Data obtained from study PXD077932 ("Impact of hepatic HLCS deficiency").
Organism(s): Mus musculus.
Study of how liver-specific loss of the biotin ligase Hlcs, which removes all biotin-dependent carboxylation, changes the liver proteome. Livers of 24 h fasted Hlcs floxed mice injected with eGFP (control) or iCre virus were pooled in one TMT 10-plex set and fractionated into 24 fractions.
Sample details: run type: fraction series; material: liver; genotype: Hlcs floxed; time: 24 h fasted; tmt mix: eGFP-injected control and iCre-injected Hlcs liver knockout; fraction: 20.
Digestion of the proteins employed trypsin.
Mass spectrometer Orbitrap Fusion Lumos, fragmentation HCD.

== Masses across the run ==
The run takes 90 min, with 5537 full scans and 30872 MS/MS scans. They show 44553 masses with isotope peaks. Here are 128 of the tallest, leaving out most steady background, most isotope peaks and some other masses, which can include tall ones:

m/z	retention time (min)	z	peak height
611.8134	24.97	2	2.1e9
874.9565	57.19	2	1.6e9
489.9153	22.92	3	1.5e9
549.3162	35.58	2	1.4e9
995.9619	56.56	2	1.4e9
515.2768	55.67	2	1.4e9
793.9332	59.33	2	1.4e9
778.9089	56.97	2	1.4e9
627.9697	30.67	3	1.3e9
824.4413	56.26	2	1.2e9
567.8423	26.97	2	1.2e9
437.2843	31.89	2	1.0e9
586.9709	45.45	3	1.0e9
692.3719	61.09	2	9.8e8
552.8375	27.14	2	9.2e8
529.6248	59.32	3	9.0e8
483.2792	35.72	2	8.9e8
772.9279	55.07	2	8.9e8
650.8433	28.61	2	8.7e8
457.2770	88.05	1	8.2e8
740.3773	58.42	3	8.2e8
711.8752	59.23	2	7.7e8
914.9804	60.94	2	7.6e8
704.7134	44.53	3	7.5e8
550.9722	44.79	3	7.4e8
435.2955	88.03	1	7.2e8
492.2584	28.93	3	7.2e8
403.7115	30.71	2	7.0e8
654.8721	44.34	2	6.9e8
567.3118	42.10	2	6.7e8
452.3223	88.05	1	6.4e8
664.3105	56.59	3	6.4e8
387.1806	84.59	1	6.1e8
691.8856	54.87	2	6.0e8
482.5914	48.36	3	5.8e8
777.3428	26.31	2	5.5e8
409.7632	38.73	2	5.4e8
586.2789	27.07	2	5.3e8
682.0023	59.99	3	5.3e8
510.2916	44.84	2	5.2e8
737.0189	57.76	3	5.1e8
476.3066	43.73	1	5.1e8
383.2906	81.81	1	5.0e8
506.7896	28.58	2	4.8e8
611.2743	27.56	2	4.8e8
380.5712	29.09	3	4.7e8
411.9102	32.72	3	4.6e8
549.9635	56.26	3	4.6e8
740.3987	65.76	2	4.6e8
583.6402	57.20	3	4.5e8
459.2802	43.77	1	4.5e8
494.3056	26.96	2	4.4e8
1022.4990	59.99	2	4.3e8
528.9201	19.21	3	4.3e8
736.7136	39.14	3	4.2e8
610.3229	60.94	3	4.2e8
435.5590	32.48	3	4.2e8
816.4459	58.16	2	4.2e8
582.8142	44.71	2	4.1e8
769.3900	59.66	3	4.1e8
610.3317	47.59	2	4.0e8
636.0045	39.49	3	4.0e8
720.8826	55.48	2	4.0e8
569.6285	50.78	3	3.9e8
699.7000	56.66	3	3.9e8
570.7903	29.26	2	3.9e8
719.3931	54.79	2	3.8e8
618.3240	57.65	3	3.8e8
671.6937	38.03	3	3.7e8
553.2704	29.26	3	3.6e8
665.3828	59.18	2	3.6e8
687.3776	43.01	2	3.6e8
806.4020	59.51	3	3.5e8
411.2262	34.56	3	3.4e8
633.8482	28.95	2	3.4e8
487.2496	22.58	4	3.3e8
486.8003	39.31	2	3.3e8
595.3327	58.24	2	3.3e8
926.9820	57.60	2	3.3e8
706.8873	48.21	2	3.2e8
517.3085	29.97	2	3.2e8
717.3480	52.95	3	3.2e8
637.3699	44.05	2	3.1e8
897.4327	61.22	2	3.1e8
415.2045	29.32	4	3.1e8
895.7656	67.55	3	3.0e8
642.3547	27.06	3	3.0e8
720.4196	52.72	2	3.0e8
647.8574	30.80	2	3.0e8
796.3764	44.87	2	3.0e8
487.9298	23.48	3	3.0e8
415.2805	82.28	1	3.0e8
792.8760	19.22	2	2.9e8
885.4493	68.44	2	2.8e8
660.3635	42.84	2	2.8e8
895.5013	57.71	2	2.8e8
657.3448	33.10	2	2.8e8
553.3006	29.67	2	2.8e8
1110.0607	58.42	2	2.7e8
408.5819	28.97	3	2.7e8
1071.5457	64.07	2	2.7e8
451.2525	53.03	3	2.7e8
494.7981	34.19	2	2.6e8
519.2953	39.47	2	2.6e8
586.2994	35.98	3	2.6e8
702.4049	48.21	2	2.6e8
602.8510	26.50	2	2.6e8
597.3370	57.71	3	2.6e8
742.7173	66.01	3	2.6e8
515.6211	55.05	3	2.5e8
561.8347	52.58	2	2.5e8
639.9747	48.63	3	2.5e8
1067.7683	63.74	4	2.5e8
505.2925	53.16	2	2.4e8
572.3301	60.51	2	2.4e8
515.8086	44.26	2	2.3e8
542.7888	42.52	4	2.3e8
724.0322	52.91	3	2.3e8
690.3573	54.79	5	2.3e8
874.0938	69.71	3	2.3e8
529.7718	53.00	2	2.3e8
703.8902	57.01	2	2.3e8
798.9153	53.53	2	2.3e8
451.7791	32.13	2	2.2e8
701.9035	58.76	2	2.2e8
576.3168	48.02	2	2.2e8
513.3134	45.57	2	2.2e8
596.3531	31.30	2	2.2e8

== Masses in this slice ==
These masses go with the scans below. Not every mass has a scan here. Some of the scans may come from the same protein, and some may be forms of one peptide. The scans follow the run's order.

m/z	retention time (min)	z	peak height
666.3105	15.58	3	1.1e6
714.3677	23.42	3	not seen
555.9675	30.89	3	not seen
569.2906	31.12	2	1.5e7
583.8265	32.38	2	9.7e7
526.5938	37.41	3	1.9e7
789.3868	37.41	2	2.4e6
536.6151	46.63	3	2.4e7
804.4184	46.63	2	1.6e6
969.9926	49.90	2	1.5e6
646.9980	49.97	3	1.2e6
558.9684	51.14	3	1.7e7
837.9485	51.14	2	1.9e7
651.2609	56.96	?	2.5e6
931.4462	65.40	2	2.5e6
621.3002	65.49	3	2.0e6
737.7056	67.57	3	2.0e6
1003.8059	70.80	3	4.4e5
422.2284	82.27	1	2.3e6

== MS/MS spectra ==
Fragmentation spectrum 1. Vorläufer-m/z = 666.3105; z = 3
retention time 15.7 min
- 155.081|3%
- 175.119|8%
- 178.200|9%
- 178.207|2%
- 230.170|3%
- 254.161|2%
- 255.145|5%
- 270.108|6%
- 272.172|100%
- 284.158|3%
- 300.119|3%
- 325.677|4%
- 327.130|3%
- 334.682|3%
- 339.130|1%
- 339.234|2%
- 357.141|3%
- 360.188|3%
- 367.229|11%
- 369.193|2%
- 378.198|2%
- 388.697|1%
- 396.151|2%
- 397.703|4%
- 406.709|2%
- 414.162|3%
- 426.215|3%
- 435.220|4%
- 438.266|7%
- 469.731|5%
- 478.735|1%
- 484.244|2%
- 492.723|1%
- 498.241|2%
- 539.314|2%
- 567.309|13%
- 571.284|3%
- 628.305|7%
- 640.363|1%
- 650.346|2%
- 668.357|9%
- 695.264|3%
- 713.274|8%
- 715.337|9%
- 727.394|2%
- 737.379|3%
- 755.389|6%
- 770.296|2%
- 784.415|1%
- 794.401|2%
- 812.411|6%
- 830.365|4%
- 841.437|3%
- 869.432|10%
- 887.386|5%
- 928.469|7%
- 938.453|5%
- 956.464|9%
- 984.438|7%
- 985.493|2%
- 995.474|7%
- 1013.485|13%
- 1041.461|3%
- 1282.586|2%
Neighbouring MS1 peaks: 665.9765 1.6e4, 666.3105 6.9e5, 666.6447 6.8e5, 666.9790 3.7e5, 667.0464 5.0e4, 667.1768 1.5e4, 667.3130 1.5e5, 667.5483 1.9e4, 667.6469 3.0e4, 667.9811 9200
Marked peaks: {"175.119": "y1", "272.172": "y2", "571.284": "y5", "628.305": "y6", "715.337": "y7", "830.365": "y8", "887.386": "y9", "984.438": "y10", "492.723": "y10^2+", "1041.461": "y11", "367.229": "b1", "438.266": "b2", "567.309": "b3", "284.158": "b3^2+", "668.357": "b4", "334.682": "b4^2+", "755.389": "b5", "378.198": "b5^2+", "812.411": "b6", "406.709": "b6^2+", "869.432": "b7", "435.220": "b7^2+", "956.464": "b8", "478.735": "b8^2+", "1013.485": "b9", "1282.586": "b12", "254.161": "y2-18", "255.145": "y2-17", "369.193": "y3-18", "650.346": "b4-18", "325.677": "b4-18^2+", "737.379": "b5-18", "794.401": "b6-18", "397.703": "b6-18^2+", "426.215": "b7-18^2+", "938.453": "b8-18", "469.731": "b8-18^2+", "995.474": "b9-18", "498.241": "b9-18^2+", "339.234": "a1", "539.314": "a3", "640.363": "a4", "727.394": "a5", "784.415": "a6", "841.437": "a7", "928.469": "a8", "985.493": "a9", "155.081": "GP internal", "270.108": "PGD internal", "300.119": "PSD internal", "327.130": "GPGD internal", "357.141": "PGDS internal", "414.162": "PGDSG internal", "230.170": "intact tag"}
Interpretation: [+229.1629]-HAETSGGSGPGDSGPSDPR
Reliability: very strong, 99%
Source protein: Zinc finger CCCH domain-containing protein 4 (Zc3h4, Q6ZPZ3)

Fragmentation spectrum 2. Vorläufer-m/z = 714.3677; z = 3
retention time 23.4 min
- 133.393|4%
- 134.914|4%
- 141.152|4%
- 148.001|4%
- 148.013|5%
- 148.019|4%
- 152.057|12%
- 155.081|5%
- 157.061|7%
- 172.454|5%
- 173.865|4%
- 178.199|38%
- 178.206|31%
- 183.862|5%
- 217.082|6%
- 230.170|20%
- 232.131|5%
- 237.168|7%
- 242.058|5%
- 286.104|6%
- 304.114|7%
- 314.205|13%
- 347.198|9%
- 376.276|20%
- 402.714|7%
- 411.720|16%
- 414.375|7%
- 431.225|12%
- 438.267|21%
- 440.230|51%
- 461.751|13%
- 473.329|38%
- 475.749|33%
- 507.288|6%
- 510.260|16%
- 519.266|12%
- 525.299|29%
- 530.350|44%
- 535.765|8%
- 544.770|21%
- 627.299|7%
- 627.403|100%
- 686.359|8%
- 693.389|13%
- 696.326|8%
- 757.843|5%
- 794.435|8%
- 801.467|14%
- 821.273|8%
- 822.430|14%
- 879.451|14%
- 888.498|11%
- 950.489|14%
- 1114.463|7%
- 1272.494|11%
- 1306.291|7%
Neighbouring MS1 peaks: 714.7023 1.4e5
Marked peaks: {"376.276": "y1", "473.329": "y2", "237.168": "y2^2+", "530.350": "y3", "627.403": "y4", "314.205": "y4^2+", "801.467": "y6", "888.498": "y7", "438.267": "b2", "525.299": "b3", "693.389": "b5", "347.198": "b5^2+", "822.430": "b6", "411.720": "b6^2+", "879.451": "b7", "440.230": "b7^2+", "950.489": "b8", "475.749": "b8^2+", "519.266": "b9^2+", "627.299": "b11^2+", "757.843": "b14^2+", "507.288": "b3-18", "402.714": "b6-18^2+", "431.225": "b7-18^2+", "510.260": "b9-18^2+", "794.435": "a6", "155.081": "PG internal", "217.082": "SE internal", "286.104": "SSE-18 internal", "304.114": "SSE internal", "230.170": "intact tag"}
Interpretation: [+229.1629]-AHSPAEGASSESSSPGPK[+229.1629]
Reliability: very strong, 99%
Source protein: Folliculin (Flcn, Q8QZS3)

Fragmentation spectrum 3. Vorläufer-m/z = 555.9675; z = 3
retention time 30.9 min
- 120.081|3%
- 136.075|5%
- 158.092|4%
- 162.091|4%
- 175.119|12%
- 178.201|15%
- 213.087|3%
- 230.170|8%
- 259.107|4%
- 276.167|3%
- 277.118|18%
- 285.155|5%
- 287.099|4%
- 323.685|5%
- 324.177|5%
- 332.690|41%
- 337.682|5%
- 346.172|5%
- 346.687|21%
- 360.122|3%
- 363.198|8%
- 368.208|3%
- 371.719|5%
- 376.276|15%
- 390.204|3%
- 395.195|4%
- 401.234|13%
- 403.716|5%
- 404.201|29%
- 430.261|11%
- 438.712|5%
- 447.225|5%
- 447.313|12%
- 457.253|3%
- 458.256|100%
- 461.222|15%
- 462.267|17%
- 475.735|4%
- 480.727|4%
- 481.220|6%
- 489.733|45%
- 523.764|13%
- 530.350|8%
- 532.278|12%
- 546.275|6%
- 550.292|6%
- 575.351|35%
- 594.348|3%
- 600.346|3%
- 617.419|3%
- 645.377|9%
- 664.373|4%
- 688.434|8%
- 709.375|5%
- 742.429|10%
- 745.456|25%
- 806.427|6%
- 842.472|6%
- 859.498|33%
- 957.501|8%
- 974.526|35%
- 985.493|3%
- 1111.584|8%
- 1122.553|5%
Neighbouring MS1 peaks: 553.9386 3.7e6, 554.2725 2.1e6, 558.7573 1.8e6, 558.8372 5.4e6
Marked peaks: {"175.119": "y1", "276.167": "y2", "363.198": "y3", "462.267": "y4", "575.351": "y5", "688.434": "y6", "745.456": "y7", "859.498": "y8", "974.526": "y9", "1111.584": "y10", "401.234": "b2", "458.256": "b3", "346.687": "b5^2+", "404.201": "b6^2+", "461.222": "b7^2+", "489.733": "b8^2+", "546.275": "b9^2+", "158.092": "y1-17", "346.172": "y3-17", "842.472": "y8-17", "957.501": "y9-17", "337.682": "b5-18^2+", "395.195": "b6-18^2+", "480.727": "b8-18^2+", "481.220": "b8-17^2+", "550.292": "precursor-17^3+", "285.155": "NGI internal", "287.099": "DNG internal", "230.170": "intact tag"}
Interpretation: [+229.1629]-GNGPHDNGIIVSTR
Reliability: very strong, 99%
Source protein: Plexin-B2 (Plxnb2, B2RXS4)

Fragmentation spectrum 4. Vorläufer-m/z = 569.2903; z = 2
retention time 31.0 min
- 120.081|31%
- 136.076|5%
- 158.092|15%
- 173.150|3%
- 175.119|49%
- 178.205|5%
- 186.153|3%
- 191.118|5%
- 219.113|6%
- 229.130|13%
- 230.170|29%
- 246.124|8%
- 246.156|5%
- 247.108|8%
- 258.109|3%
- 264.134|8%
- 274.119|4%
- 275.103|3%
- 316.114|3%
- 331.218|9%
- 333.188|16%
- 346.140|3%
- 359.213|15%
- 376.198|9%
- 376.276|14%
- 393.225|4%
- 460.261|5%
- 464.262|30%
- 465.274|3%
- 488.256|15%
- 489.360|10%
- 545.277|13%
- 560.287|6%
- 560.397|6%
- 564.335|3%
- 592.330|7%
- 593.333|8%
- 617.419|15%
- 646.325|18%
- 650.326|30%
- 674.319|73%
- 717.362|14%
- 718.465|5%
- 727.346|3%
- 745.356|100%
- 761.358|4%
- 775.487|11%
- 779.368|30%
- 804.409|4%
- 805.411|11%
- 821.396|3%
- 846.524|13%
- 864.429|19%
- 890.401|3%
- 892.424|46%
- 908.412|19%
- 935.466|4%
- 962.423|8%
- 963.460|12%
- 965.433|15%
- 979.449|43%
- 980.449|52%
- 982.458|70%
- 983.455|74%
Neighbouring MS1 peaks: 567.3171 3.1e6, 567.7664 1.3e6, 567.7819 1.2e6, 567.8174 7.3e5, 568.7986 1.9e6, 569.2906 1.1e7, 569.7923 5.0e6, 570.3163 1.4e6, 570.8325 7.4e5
Marked peaks: {"175.119": "y1", "246.156": "y2", "393.225": "y3", "464.262": "y4", "650.326": "y6", "779.368": "y7", "359.213": "b1", "488.256": "b2", "545.277": "b3", "674.319": "b4", "745.356": "b5", "892.424": "b6", "963.460": "b7", "158.092": "y1-17", "229.130": "y2-17", "376.198": "y3-17", "761.358": "y7-18", "727.346": "b5-18", "331.218": "a1", "460.261": "a2", "646.325": "a4", "717.362": "a5", "864.429": "a6", "935.466": "a7", "560.287": "precursor-18^2+", "191.118": "AF-28 internal", "219.113": "AF internal", "258.109": "GEA internal", "316.114": "EGE internal", "120.081": "immonium F", "230.170": "intact tag"}
Interpretation: [+229.1629]-EEGEAFAR
Reliability: very strong, 99%
Source protein: Ras-related protein Rab-2A (Rab2a, P53994) (or a close relative)

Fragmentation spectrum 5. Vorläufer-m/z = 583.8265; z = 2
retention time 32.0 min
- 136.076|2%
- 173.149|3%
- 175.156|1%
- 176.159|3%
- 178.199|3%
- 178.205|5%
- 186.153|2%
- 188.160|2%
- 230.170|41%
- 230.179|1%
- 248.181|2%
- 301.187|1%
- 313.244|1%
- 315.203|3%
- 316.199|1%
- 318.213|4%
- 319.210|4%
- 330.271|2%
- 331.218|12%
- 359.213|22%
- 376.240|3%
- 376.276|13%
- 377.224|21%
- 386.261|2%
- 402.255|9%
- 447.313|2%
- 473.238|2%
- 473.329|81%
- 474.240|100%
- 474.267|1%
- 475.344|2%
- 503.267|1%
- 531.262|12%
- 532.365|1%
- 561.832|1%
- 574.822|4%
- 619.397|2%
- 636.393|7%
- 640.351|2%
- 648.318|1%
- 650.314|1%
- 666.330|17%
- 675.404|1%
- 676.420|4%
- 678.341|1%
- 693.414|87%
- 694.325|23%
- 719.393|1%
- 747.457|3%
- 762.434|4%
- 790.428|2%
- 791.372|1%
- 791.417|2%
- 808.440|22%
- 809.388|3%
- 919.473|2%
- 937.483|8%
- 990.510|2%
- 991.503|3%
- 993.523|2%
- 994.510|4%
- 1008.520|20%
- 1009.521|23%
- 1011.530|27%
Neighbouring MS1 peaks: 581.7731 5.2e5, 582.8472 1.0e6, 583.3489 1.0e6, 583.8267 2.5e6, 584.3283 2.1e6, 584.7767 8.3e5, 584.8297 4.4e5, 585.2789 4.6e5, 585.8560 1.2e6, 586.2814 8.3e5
Marked peaks: none made
Interpretation: no reliable match

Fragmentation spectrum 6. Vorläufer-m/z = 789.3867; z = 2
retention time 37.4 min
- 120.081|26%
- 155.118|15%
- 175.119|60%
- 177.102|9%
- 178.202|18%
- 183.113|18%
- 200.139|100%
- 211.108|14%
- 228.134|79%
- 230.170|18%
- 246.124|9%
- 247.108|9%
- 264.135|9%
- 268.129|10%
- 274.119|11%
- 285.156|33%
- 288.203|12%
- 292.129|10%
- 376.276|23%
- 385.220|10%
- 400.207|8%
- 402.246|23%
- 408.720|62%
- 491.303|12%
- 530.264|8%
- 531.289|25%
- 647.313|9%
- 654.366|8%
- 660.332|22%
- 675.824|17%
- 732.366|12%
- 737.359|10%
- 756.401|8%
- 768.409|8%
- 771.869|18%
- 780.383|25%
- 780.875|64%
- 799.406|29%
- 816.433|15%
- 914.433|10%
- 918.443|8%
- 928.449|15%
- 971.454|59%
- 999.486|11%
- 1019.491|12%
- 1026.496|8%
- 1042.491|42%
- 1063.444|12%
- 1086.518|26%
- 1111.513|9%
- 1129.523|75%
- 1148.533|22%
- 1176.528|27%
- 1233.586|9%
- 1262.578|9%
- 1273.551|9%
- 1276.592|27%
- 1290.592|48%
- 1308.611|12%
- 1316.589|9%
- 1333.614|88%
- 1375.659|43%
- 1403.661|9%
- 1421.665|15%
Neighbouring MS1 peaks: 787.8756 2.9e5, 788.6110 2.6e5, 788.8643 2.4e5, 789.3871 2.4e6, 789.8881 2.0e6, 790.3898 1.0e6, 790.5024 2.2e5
Marked peaks: {"175.119": "y1", "288.203": "y2", "402.246": "y3", "531.289": "y4", "660.332": "y5", "816.433": "y6", "530.264": "y9^2+", "675.824": "y12^2+", "732.366": "y13^2+", "228.134": "b2", "285.156": "b3", "647.313": "b7", "918.443": "b9", "1176.528": "b11", "1403.661": "b13", "385.220": "y3-17", "799.406": "y6-17", "914.433": "y7-17", "971.454": "y8-17", "1042.491": "y9-17", "1129.523": "y10-17", "1276.592": "y11-17", "1333.614": "y12-17", "211.108": "b2-17", "268.129": "b3-17", "1273.551": "b12-17", "200.139": "a2", "1148.533": "a11", "1375.659": "a13", "780.383": "precursor-18^2+", "780.875": "precursor-17^2+", "274.119": "GFS-18 internal", "292.129": "GFS internal", "120.081": "immonium F"}
Interpretation: NLGFSAGDREENIR
Reliability: very strong, 99%
Source protein: Bifunctional 3'-phosphoadenosine 5'-phosphosulfate synthase 2 (Papss2, O88428)

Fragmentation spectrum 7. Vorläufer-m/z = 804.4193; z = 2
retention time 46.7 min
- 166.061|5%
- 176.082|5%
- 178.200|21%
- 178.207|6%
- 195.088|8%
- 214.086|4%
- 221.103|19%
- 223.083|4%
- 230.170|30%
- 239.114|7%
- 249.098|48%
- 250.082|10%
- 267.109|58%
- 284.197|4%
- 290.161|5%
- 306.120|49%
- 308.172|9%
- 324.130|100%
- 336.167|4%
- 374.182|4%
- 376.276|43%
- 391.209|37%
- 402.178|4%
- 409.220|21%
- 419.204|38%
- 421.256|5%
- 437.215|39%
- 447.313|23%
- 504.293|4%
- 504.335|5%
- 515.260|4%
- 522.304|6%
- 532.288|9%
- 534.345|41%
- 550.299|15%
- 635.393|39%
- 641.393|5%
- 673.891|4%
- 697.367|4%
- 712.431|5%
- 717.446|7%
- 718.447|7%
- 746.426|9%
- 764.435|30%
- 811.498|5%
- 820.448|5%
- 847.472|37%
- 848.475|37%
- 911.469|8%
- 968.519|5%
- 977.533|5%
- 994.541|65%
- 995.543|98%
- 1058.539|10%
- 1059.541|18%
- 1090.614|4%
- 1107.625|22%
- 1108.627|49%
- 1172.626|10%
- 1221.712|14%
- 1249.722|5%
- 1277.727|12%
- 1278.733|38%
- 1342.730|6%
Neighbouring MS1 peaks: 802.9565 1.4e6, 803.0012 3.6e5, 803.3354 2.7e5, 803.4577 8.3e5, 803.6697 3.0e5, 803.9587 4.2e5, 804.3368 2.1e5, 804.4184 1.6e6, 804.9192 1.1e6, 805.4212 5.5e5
Marked peaks: {"376.276": "y1", "447.313": "y2", "534.345": "y3", "635.393": "y4", "764.435": "y5", "911.469": "y6", "1058.539": "y7", "267.109": "b2", "324.130": "b3", "437.215": "b4", "550.299": "b5", "697.367": "b6", "746.426": "y5-18", "847.472": "y6-64", "994.541": "y7-64", "1107.625": "y8-64", "1277.727": "y10-64", "249.098": "b2-18", "306.120": "b3-18", "419.204": "b4-18", "532.288": "b5-18", "239.114": "a2", "409.220": "a4", "522.304": "a5", "195.088": "HG internal", "284.197": "GLI internal", "308.172": "HGL internal", "421.256": "HGLI internal", "230.170": "intact tag", "848.475": "y6-64 13C"}
Interpretation: EHGLIFM[+15.9949]ETSAK[+229.1629]
Reliability: very strong, 99%
Source protein: Ras-related protein Rab-2A (Rab2a, P53994) (or a close relative)

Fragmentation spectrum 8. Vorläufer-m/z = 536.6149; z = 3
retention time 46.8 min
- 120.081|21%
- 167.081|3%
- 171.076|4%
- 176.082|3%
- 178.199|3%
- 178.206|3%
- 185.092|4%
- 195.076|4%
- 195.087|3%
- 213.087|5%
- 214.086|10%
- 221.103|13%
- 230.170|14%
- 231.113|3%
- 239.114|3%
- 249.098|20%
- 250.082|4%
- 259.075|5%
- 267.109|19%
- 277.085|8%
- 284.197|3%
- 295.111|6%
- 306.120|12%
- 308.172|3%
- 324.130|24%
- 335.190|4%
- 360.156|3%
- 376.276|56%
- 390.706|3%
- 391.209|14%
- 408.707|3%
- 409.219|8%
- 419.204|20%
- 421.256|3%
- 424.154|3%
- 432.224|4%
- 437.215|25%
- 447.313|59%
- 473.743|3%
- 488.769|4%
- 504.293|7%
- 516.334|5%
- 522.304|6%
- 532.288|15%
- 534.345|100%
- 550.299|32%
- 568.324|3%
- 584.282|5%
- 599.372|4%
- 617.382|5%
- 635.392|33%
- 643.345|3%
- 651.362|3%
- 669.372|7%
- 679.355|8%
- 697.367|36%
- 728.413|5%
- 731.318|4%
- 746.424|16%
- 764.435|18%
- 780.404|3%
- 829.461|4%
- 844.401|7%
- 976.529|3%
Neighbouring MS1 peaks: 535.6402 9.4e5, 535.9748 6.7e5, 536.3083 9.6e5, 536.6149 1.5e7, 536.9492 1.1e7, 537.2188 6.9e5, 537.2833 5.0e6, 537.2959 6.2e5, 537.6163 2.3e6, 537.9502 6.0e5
The same neutral mass as scan 7, in a different charge state and at about the same time. The peaks in common include scan 7's b4, b5, b6, y1, y2, y3, y4 and y5.
Marked peaks: {"376.276": "y1", "447.313": "y2", "534.345": "y3", "635.392": "y4", "764.435": "y5", "267.109": "b2", "324.130": "b3", "437.215": "b4", "550.299": "b5", "697.367": "b6", "844.401": "b7", "516.334": "y3-18", "617.382": "y4-18", "746.424": "y5-18", "249.098": "b2-18", "306.120": "b3-18", "419.204": "b4-18", "532.288": "b5-18", "679.355": "b6-18", "780.404": "b7-64", "239.114": "a2", "409.219": "a4", "522.304": "a5", "669.372": "a6", "195.087": "HG internal", "259.075": "M[+15.9949]E-18 internal", "277.085": "M[+15.9949]E internal", "284.197": "GLI internal", "295.111": "FM[+15.9949] internal", "308.172": "HGL internal", "421.256": "HGLI internal", "424.154": "FM[+15.9949]E internal", "120.081": "immonium F", "230.170": "intact tag"}
Interpretation: EHGLIFM[+15.9949]ETSAK[+229.1629]
Reliability: very strong, 99%
Source protein: Ras-related protein Rab-2A (Rab2a, P53994) (or a close relative)

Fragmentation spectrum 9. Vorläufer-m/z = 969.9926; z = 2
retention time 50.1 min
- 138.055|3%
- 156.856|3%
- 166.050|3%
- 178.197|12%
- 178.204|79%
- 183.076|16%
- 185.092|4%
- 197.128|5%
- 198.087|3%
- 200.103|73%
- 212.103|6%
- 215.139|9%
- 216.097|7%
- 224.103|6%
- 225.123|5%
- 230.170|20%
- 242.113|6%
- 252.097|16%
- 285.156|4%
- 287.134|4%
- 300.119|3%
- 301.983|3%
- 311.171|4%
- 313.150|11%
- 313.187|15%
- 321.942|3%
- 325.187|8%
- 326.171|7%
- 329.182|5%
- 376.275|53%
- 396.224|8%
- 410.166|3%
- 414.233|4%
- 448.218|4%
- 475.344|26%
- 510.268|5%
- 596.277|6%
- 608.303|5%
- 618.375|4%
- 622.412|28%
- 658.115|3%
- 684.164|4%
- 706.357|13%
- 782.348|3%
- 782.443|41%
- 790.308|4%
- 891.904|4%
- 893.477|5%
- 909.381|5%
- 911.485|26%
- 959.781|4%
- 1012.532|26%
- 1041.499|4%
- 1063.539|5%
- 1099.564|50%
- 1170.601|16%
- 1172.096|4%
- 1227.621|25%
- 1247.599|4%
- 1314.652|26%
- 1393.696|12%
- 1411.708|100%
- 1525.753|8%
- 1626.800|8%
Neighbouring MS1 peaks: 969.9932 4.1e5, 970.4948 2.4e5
Marked peaks: {"376.275": "y1", "475.344": "y2", "622.412": "y3", "782.443": "y4", "911.485": "y5", "1012.532": "y6", "1099.564": "y7", "1170.601": "y8", "1227.621": "y9", "1314.652": "y10", "1411.708": "y11", "706.357": "y11^2+", "1525.753": "y12", "1626.800": "y13", "200.103": "b2", "313.187": "b3", "414.233": "b4", "893.477": "y5-18", "1393.696": "y11-18", "183.076": "b2-17", "396.224": "b4-18", "510.268": "b5-18", "608.303": "b6-17", "185.092": "PS internal", "197.128": "IT-18 internal", "198.087": "TN-18 internal", "212.103": "NP internal", "215.139": "IT internal", "216.097": "TN internal", "224.103": "PSG-18 internal", "242.113": "PSG internal", "311.171": "ITN-18 internal", "313.150": "TNP internal", "329.182": "ITN internal", "230.170": "intact tag"}
Interpretation: AQITNPSGASTEC[+57.0215]FVK[+229.1629]
Reliability: very strong, 99%
Source protein: Filamin-B (Flnb, Q80X90)

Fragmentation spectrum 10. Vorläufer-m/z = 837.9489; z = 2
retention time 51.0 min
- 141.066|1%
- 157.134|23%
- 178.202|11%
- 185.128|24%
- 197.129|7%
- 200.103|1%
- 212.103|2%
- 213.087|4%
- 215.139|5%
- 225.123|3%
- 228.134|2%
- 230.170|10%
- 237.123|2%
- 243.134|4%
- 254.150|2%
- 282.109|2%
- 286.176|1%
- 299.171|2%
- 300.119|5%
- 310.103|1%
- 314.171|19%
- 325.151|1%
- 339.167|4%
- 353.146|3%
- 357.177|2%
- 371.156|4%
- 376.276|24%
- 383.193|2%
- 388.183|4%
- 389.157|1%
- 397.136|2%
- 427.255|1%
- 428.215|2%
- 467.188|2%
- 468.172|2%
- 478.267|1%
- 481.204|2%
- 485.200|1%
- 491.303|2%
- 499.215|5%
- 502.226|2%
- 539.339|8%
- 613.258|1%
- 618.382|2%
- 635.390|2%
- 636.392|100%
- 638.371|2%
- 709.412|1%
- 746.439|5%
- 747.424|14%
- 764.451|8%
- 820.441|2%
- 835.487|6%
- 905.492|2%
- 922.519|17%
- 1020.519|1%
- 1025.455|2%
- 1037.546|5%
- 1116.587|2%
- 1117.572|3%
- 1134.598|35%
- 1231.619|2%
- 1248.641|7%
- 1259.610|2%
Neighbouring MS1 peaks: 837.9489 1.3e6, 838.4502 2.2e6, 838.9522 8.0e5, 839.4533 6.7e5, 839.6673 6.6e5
Marked peaks: {"376.276": "y1", "539.339": "y2", "636.392": "y3", "764.451": "y4", "835.487": "y5", "922.519": "y6", "1037.546": "y7", "1134.598": "y8", "1248.641": "y9", "185.128": "b2", "314.171": "b3", "427.255": "b4", "618.382": "y3-18", "746.439": "y4-18", "747.424": "y4-17", "905.492": "y6-17", "1020.519": "y7-17", "1116.587": "y8-18", "1117.572": "y8-17", "1231.619": "y9-17", "157.134": "a2", "286.176": "a3", "200.103": "AQ internal", "212.103": "NP internal", "213.087": "PD internal", "215.139": "IE-28 internal", "225.123": "IE-18 internal", "228.134": "IN internal", "243.134": "IE internal", "282.109": "PDS-18 internal", "300.119": "PDS internal", "339.167": "EIN-18 internal", "357.177": "EIN internal", "371.156": "PDSA internal", "499.215": "PDSAQ internal", "230.170": "intact tag"}
Interpretation: AIEINPDSAQPYK[+229.1629]
Reliability: very strong, 99%
Source protein: Hsc70-interacting protein (St13, Q99L47)

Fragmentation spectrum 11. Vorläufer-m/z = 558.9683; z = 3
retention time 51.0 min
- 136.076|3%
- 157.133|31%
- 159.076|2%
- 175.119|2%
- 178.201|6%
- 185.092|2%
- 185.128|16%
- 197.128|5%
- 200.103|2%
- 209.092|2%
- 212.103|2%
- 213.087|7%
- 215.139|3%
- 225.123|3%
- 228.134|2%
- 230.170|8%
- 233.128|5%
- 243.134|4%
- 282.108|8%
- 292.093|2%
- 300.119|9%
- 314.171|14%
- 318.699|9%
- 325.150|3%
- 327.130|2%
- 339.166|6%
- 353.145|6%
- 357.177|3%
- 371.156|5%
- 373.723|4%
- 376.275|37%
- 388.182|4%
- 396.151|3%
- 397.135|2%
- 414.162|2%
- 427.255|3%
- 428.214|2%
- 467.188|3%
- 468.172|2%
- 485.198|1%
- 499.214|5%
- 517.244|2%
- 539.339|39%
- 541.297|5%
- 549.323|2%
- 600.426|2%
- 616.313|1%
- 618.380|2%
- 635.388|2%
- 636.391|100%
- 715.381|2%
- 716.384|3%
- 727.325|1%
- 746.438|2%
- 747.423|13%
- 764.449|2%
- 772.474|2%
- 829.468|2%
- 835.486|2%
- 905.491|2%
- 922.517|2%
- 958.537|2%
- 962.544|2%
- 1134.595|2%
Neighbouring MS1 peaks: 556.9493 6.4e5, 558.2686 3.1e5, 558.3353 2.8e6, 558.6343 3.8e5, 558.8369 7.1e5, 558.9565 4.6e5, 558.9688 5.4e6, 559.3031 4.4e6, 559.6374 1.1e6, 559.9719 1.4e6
Same neutral mass as scan 10, in a different charge state and at about the same time. The peaks in common include scan 10's b4, y1, y2, y3, y4, y5, y6 and y8.
Marked peaks: {"376.275": "y1", "539.339": "y2", "636.391": "y3", "318.699": "y3^2+", "764.449": "y4", "835.486": "y5", "922.517": "y6", "1134.595": "y8", "185.128": "b2", "314.171": "b3", "427.255": "b4", "541.297": "b5", "618.380": "y3-18", "746.438": "y4-18", "747.423": "y4-17", "905.491": "y6-17", "616.313": "y9-17^2+", "157.133": "a2", "159.076": "SA internal", "185.092": "PD-28 internal", "200.103": "AQ internal", "212.103": "NP internal", "213.087": "PD internal", "215.139": "IE-28 internal", "225.123": "IE-18 internal", "228.134": "IN internal", "243.134": "IE internal", "282.108": "PDS-18 internal", "300.119": "PDS internal", "327.130": "NPD internal", "339.166": "EIN-18 internal", "357.177": "EIN internal", "371.156": "PDSA internal", "414.162": "NPDS internal", "499.214": "PDSAQ internal", "136.076": "immonium Y", "230.170": "intact tag"}
Interpretation: AIEINPDSAQPYK[+229.1629]
Reliability: very strong, 99%
Source protein: Hsc70-interacting protein (St13, Q99L47)

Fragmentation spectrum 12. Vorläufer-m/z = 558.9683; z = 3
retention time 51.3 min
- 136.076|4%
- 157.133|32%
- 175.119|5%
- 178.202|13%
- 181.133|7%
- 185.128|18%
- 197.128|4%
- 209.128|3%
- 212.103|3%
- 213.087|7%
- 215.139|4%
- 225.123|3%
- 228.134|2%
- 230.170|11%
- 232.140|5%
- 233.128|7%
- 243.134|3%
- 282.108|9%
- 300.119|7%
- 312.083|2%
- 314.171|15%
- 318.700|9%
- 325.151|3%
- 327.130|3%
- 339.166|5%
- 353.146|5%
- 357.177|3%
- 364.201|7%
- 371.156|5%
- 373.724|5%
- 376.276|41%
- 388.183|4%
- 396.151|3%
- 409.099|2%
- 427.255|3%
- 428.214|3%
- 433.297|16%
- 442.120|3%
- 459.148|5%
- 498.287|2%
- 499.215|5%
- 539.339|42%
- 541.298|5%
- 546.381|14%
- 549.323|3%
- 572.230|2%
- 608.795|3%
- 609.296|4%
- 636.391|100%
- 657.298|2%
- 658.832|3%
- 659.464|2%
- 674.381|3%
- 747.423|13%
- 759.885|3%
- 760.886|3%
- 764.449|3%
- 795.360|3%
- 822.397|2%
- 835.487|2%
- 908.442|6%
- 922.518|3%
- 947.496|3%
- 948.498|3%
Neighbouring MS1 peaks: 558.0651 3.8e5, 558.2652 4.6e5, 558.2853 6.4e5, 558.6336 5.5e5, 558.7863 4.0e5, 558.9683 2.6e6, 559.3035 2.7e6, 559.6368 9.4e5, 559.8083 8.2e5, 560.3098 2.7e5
Same precursor as scan 11 and at about the same time. Recurring here: that scan's b5, y1, y2, y3, y3^2+, y4, y5 and y6.
Marked peaks: {"376.276": "y1", "539.339": "y2", "636.391": "y3", "318.700": "y3^2+", "764.449": "y4", "835.487": "y5", "922.518": "y6", "185.128": "b2", "314.171": "b3", "427.255": "b4", "541.298": "b5", "747.423": "y4-17", "822.397": "b8-18", "157.133": "a2", "212.103": "NP internal", "213.087": "PD internal", "215.139": "IE-28 internal", "225.123": "IE-18 internal", "228.134": "IN internal", "243.134": "IE internal", "282.108": "PDS-18 internal", "300.119": "PDS internal", "327.130": "NPD internal", "339.166": "EIN-18 internal", "357.177": "EIN internal", "371.156": "PDSA internal", "499.215": "PDSAQ internal", "136.076": "immonium Y", "230.170": "intact tag"}
Interpretation: AIEINPDSAQPYK[+229.1629]
Reliability: very strong, 99%
Source protein: Hsc70-interacting protein (St13, Q99L47)

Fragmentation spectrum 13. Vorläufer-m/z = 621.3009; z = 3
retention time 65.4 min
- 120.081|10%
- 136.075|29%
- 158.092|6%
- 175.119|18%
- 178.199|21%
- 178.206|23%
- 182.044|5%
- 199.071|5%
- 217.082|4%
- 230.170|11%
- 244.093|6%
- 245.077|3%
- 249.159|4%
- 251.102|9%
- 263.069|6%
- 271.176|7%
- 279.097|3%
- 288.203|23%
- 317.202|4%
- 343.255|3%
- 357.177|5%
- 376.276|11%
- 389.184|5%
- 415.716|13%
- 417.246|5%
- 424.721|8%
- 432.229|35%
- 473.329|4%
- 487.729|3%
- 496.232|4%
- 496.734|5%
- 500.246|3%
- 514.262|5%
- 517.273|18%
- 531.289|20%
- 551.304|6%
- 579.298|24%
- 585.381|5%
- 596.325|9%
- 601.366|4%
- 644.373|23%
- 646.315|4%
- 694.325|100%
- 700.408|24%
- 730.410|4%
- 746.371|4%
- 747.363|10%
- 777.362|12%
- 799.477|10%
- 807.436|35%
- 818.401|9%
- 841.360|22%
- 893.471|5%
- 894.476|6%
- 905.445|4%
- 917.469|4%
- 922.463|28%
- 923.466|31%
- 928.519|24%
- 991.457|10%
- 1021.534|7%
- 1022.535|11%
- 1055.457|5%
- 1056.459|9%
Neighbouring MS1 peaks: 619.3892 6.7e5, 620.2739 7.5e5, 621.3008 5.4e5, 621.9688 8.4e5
Marked peaks: {"175.119": "y1", "288.203": "y2", "417.246": "y3", "531.289": "y4", "644.373": "y5", "807.436": "y6", "922.463": "y7", "1021.534": "y8", "317.202": "b1", "432.229": "b2", "579.298": "b3", "694.325": "b4", "841.360": "b5", "1055.457": "b7", "158.092": "y1-17", "271.176": "y2-17", "514.262": "y4-17", "905.445": "y7-17", "777.362": "b5-64", "991.457": "b7-64", "551.304": "a3", "244.093": "NE internal", "251.102": "DY-28 internal", "263.069": "DM[+15.9949] internal", "279.097": "DY internal", "357.177": "LNE internal", "120.081": "immonium F", "136.075": "immonium Y", "230.170": "intact tag", "923.466": "y7 13C"}
Interpretation: [+229.1629]-SDFDM[+15.9949]VDYLNELR
Reliability: very strong, 99%
Source protein: Importin subunit beta-1 (Kpnb1, P70168)

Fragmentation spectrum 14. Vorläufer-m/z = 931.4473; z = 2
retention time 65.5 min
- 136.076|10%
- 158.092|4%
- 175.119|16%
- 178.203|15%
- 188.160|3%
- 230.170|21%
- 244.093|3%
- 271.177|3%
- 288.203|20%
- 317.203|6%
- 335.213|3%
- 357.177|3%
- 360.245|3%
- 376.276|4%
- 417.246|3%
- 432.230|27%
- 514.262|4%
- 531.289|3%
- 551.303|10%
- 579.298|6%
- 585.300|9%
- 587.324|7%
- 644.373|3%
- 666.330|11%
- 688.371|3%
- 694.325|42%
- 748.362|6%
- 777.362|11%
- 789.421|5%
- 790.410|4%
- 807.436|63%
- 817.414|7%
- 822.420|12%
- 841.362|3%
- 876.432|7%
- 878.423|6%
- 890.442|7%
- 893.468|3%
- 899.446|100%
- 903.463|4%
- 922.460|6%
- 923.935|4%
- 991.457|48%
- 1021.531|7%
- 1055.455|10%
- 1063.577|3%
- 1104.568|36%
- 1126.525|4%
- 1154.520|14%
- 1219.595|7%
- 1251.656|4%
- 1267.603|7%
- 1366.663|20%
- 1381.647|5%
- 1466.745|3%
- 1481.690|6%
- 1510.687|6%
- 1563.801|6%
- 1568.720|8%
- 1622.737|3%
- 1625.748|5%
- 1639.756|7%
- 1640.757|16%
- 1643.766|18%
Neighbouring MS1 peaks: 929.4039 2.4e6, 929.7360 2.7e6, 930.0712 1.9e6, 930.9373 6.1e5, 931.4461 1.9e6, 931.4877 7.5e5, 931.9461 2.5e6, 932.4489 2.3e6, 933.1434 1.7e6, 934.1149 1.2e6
Same neutral mass as scan 13, in a different charge state and at about the same time. Shared peaks include that scan's y1, y2, y3, y4, y5, y6, y7 and y8.
Marked peaks: {"175.119": "y1", "288.203": "y2", "417.246": "y3", "531.289": "y4", "644.373": "y5", "807.436": "y6", "922.460": "y7", "1021.531": "y8", "317.203": "b1", "432.230": "b2", "579.298": "b3", "694.325": "b4", "841.362": "b5", "1055.455": "b7", "158.092": "y1-17", "271.177": "y2-17", "514.262": "y4-17", "789.421": "y6-18", "790.410": "y6-17", "1104.568": "y9-64", "1219.595": "y10-64", "1366.663": "y11-64", "1481.690": "y12-64", "777.362": "b5-64", "876.432": "b6-64", "991.457": "b7-64", "1154.520": "b8-64", "1267.603": "b9-64", "1381.647": "b10-64", "1510.687": "b11-64", "551.303": "a3", "666.330": "a4", "899.446": "precursor-64^2+", "357.177": "LNE internal", "136.076": "immonium Y", "230.170": "intact tag"}
Interpretation: [+229.1629]-SDFDM[+15.9949]VDYLNELR
Reliability: very strong, 99%
Source protein: Importin subunit beta-1 (Kpnb1, P70168)

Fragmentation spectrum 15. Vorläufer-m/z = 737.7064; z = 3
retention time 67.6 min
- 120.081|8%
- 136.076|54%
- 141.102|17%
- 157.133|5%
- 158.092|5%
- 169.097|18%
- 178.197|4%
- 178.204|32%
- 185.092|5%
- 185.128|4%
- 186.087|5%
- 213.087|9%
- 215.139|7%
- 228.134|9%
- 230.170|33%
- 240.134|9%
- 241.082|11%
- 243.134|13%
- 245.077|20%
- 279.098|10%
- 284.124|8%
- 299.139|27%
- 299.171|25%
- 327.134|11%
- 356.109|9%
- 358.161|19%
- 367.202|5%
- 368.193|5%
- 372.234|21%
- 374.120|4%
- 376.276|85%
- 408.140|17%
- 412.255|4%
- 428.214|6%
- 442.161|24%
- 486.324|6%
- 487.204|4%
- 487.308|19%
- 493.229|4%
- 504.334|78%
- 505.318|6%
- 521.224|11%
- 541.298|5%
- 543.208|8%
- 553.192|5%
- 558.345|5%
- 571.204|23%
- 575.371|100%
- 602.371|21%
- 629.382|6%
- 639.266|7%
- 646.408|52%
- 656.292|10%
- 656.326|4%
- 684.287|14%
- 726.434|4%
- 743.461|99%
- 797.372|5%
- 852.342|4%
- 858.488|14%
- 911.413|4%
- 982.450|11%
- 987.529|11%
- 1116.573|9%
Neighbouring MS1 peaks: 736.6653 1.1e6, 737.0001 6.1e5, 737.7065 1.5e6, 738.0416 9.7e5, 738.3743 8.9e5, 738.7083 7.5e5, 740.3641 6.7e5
Marked peaks: {"376.276": "y1", "504.334": "y2", "575.371": "y3", "646.408": "y4", "743.461": "y5", "372.234": "y5^2+", "858.488": "y6", "987.529": "y7", "1116.573": "y8", "327.134": "b2", "442.161": "b3", "571.204": "b4", "684.287": "b5", "797.372": "b6", "911.413": "b7", "982.450": "b8", "486.324": "y2-18", "487.308": "y2-17", "558.345": "y3-17", "629.382": "y4-17", "726.434": "y5-17", "553.192": "b4-18", "299.139": "a2", "543.208": "a4", "656.292": "a5", "141.102": "PA-28 internal", "157.133": "AL-28 internal", "158.092": "NA-28 internal", "169.097": "PA internal", "185.092": "DP-28 internal", "185.128": "AL internal", "186.087": "NA internal", "213.087": "DP internal", "215.139": "EI-28 internal", "228.134": "IN internal", "240.134": "PAA internal", "243.134": "EI internal", "245.077": "DE internal", "279.098": "YD internal", "284.124": "DPA internal", "299.171": "INA internal", "356.109": "EED-18 internal", "358.161": "DEI internal", "368.193": "PAAQ internal", "374.120": "EED internal", "408.140": "YDE internal", "412.255": "IINA internal", "428.214": "NALE internal", "487.204": "LEED internal", "521.224": "YDEI internal", "136.076": "immonium Y", "230.170": "intact tag"}
Interpretation: YYDEIINALEEDPAAQK[+229.1629]
Reliability: very strong, 99%
Source protein: Plexin-B2 (Plxnb2, B2RXS4)

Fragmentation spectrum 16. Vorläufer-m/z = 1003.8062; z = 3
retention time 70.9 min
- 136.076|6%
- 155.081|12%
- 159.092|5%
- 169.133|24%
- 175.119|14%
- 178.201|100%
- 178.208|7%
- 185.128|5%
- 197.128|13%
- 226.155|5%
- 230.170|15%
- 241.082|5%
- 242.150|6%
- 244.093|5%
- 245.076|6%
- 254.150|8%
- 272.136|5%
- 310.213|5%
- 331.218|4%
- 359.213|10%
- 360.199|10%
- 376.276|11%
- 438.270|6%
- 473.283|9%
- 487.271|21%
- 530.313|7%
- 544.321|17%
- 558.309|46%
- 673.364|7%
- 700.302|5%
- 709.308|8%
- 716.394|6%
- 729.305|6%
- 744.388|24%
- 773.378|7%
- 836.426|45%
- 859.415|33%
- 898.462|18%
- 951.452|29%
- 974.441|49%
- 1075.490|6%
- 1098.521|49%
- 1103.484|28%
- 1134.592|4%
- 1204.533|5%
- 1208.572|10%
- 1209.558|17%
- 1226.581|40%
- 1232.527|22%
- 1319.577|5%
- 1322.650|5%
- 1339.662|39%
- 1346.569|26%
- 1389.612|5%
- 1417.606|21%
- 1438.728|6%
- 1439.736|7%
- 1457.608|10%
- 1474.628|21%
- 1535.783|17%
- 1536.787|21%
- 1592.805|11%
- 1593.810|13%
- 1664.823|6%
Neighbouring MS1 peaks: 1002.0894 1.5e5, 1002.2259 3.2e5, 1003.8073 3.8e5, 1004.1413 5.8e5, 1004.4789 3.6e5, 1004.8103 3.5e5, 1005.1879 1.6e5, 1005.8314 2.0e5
Marked peaks: {"175.119": "y1", "360.199": "y3", "473.283": "y4", "544.321": "y5", "673.364": "y6", "836.426": "y7", "951.452": "y8", "1098.521": "y9", "1226.581": "y10", "1339.662": "y11", "1438.728": "y12", "1535.783": "y13", "1592.805": "y14", "359.213": "b1", "487.271": "b2", "558.309": "b3", "744.388": "b4", "859.415": "b5", "974.441": "b6", "1103.484": "b7", "1232.527": "b8", "1346.569": "b9", "1417.606": "b10", "1474.628": "b11", "272.136": "y2-17", "1208.572": "y10-18", "1209.558": "y10-17", "1457.608": "b11-17", "331.218": "a1", "530.313": "a3", "716.394": "a4", "1075.490": "a7", "1204.533": "a8", "1389.612": "a10", "155.081": "GP internal", "169.133": "PV-28 internal", "185.128": "AL internal", "197.128": "PV internal", "242.150": "LQ internal", "244.093": "EN internal", "245.076": "DE internal", "254.150": "GPV internal", "310.213": "PVL internal", "438.270": "PVLQ internal", "136.076": "immonium Y", "159.092": "immonium W", "230.170": "intact tag", "1439.736": "y12 13C", "1536.787": "y13 13C", "1593.810": "y14 13C"}
Interpretation: [+229.1629]-EQAWDDEENAGPVLQFDYEALANR
Reliability: very strong, 99%
Source protein: Ribosomal RNA processing protein 1 homolog A (Rrp1, P56183)

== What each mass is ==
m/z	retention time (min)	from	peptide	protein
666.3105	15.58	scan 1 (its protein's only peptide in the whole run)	[+229.1629]-HAETSGGSGPGDSGPSDPR	Zc3h4 (rests on one peptide)
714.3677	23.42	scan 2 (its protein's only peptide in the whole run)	[+229.1629]-AHSPAEGASSESSSPGPK[+229.1629]	Flcn (rests on one peptide)
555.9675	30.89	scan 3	[+229.1629]-GNGPHDNGIIVSTR	Plxnb2
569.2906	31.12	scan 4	[+229.1629]-EEGEAFAR	Rab2a (or a close relative)
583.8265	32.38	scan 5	not assigned	-
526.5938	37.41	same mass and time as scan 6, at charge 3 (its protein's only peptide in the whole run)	NLGFSAGDREENIR	Papss2 (rests on one peptide)
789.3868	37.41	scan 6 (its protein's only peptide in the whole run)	NLGFSAGDREENIR	Papss2 (rests on one peptide)
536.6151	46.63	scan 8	EHGLIFM[+15.9949]ETSAK[+229.1629]	Rab2a (or a close relative)
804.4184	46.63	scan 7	EHGLIFM[+15.9949]ETSAK[+229.1629]	Rab2a (or a close relative)
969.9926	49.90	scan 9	AQITNPSGASTEC[+57.0215]FVK[+229.1629]	Flnb
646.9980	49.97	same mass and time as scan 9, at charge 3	AQITNPSGASTEC[+57.0215]FVK[+229.1629]	Flnb
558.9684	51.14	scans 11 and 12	AIEINPDSAQPYK[+229.1629]	St13
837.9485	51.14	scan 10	AIEINPDSAQPYK[+229.1629]	St13
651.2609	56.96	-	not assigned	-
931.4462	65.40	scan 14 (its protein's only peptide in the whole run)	[+229.1629]-SDFDM[+15.9949]VDYLNELR	Kpnb1 (rests on one peptide)
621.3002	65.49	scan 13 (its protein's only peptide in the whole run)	[+229.1629]-SDFDM[+15.9949]VDYLNELR	Kpnb1 (rests on one peptide)
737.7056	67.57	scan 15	YYDEIINALEEDPAAQK[+229.1629]	Plxnb2
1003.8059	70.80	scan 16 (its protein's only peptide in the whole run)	[+229.1629]-EQAWDDEENAGPVLQFDYEALANR	Rrp1 (rests on one peptide)
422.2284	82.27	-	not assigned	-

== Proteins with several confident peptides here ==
- Scans 3 and 15: 2 peptides of Plexin-B2 (Plxnb2, B2RXS4). These scans cover residues 173-186 and 1805-1821 of its 1842 residues.
- Scans 4, 7 and 8: 2 peptides of Ras-related protein Rab-2A (Rab2a, P53994). These scans cover residues 132-151 of its 212 residues. Each could also come from a close relative.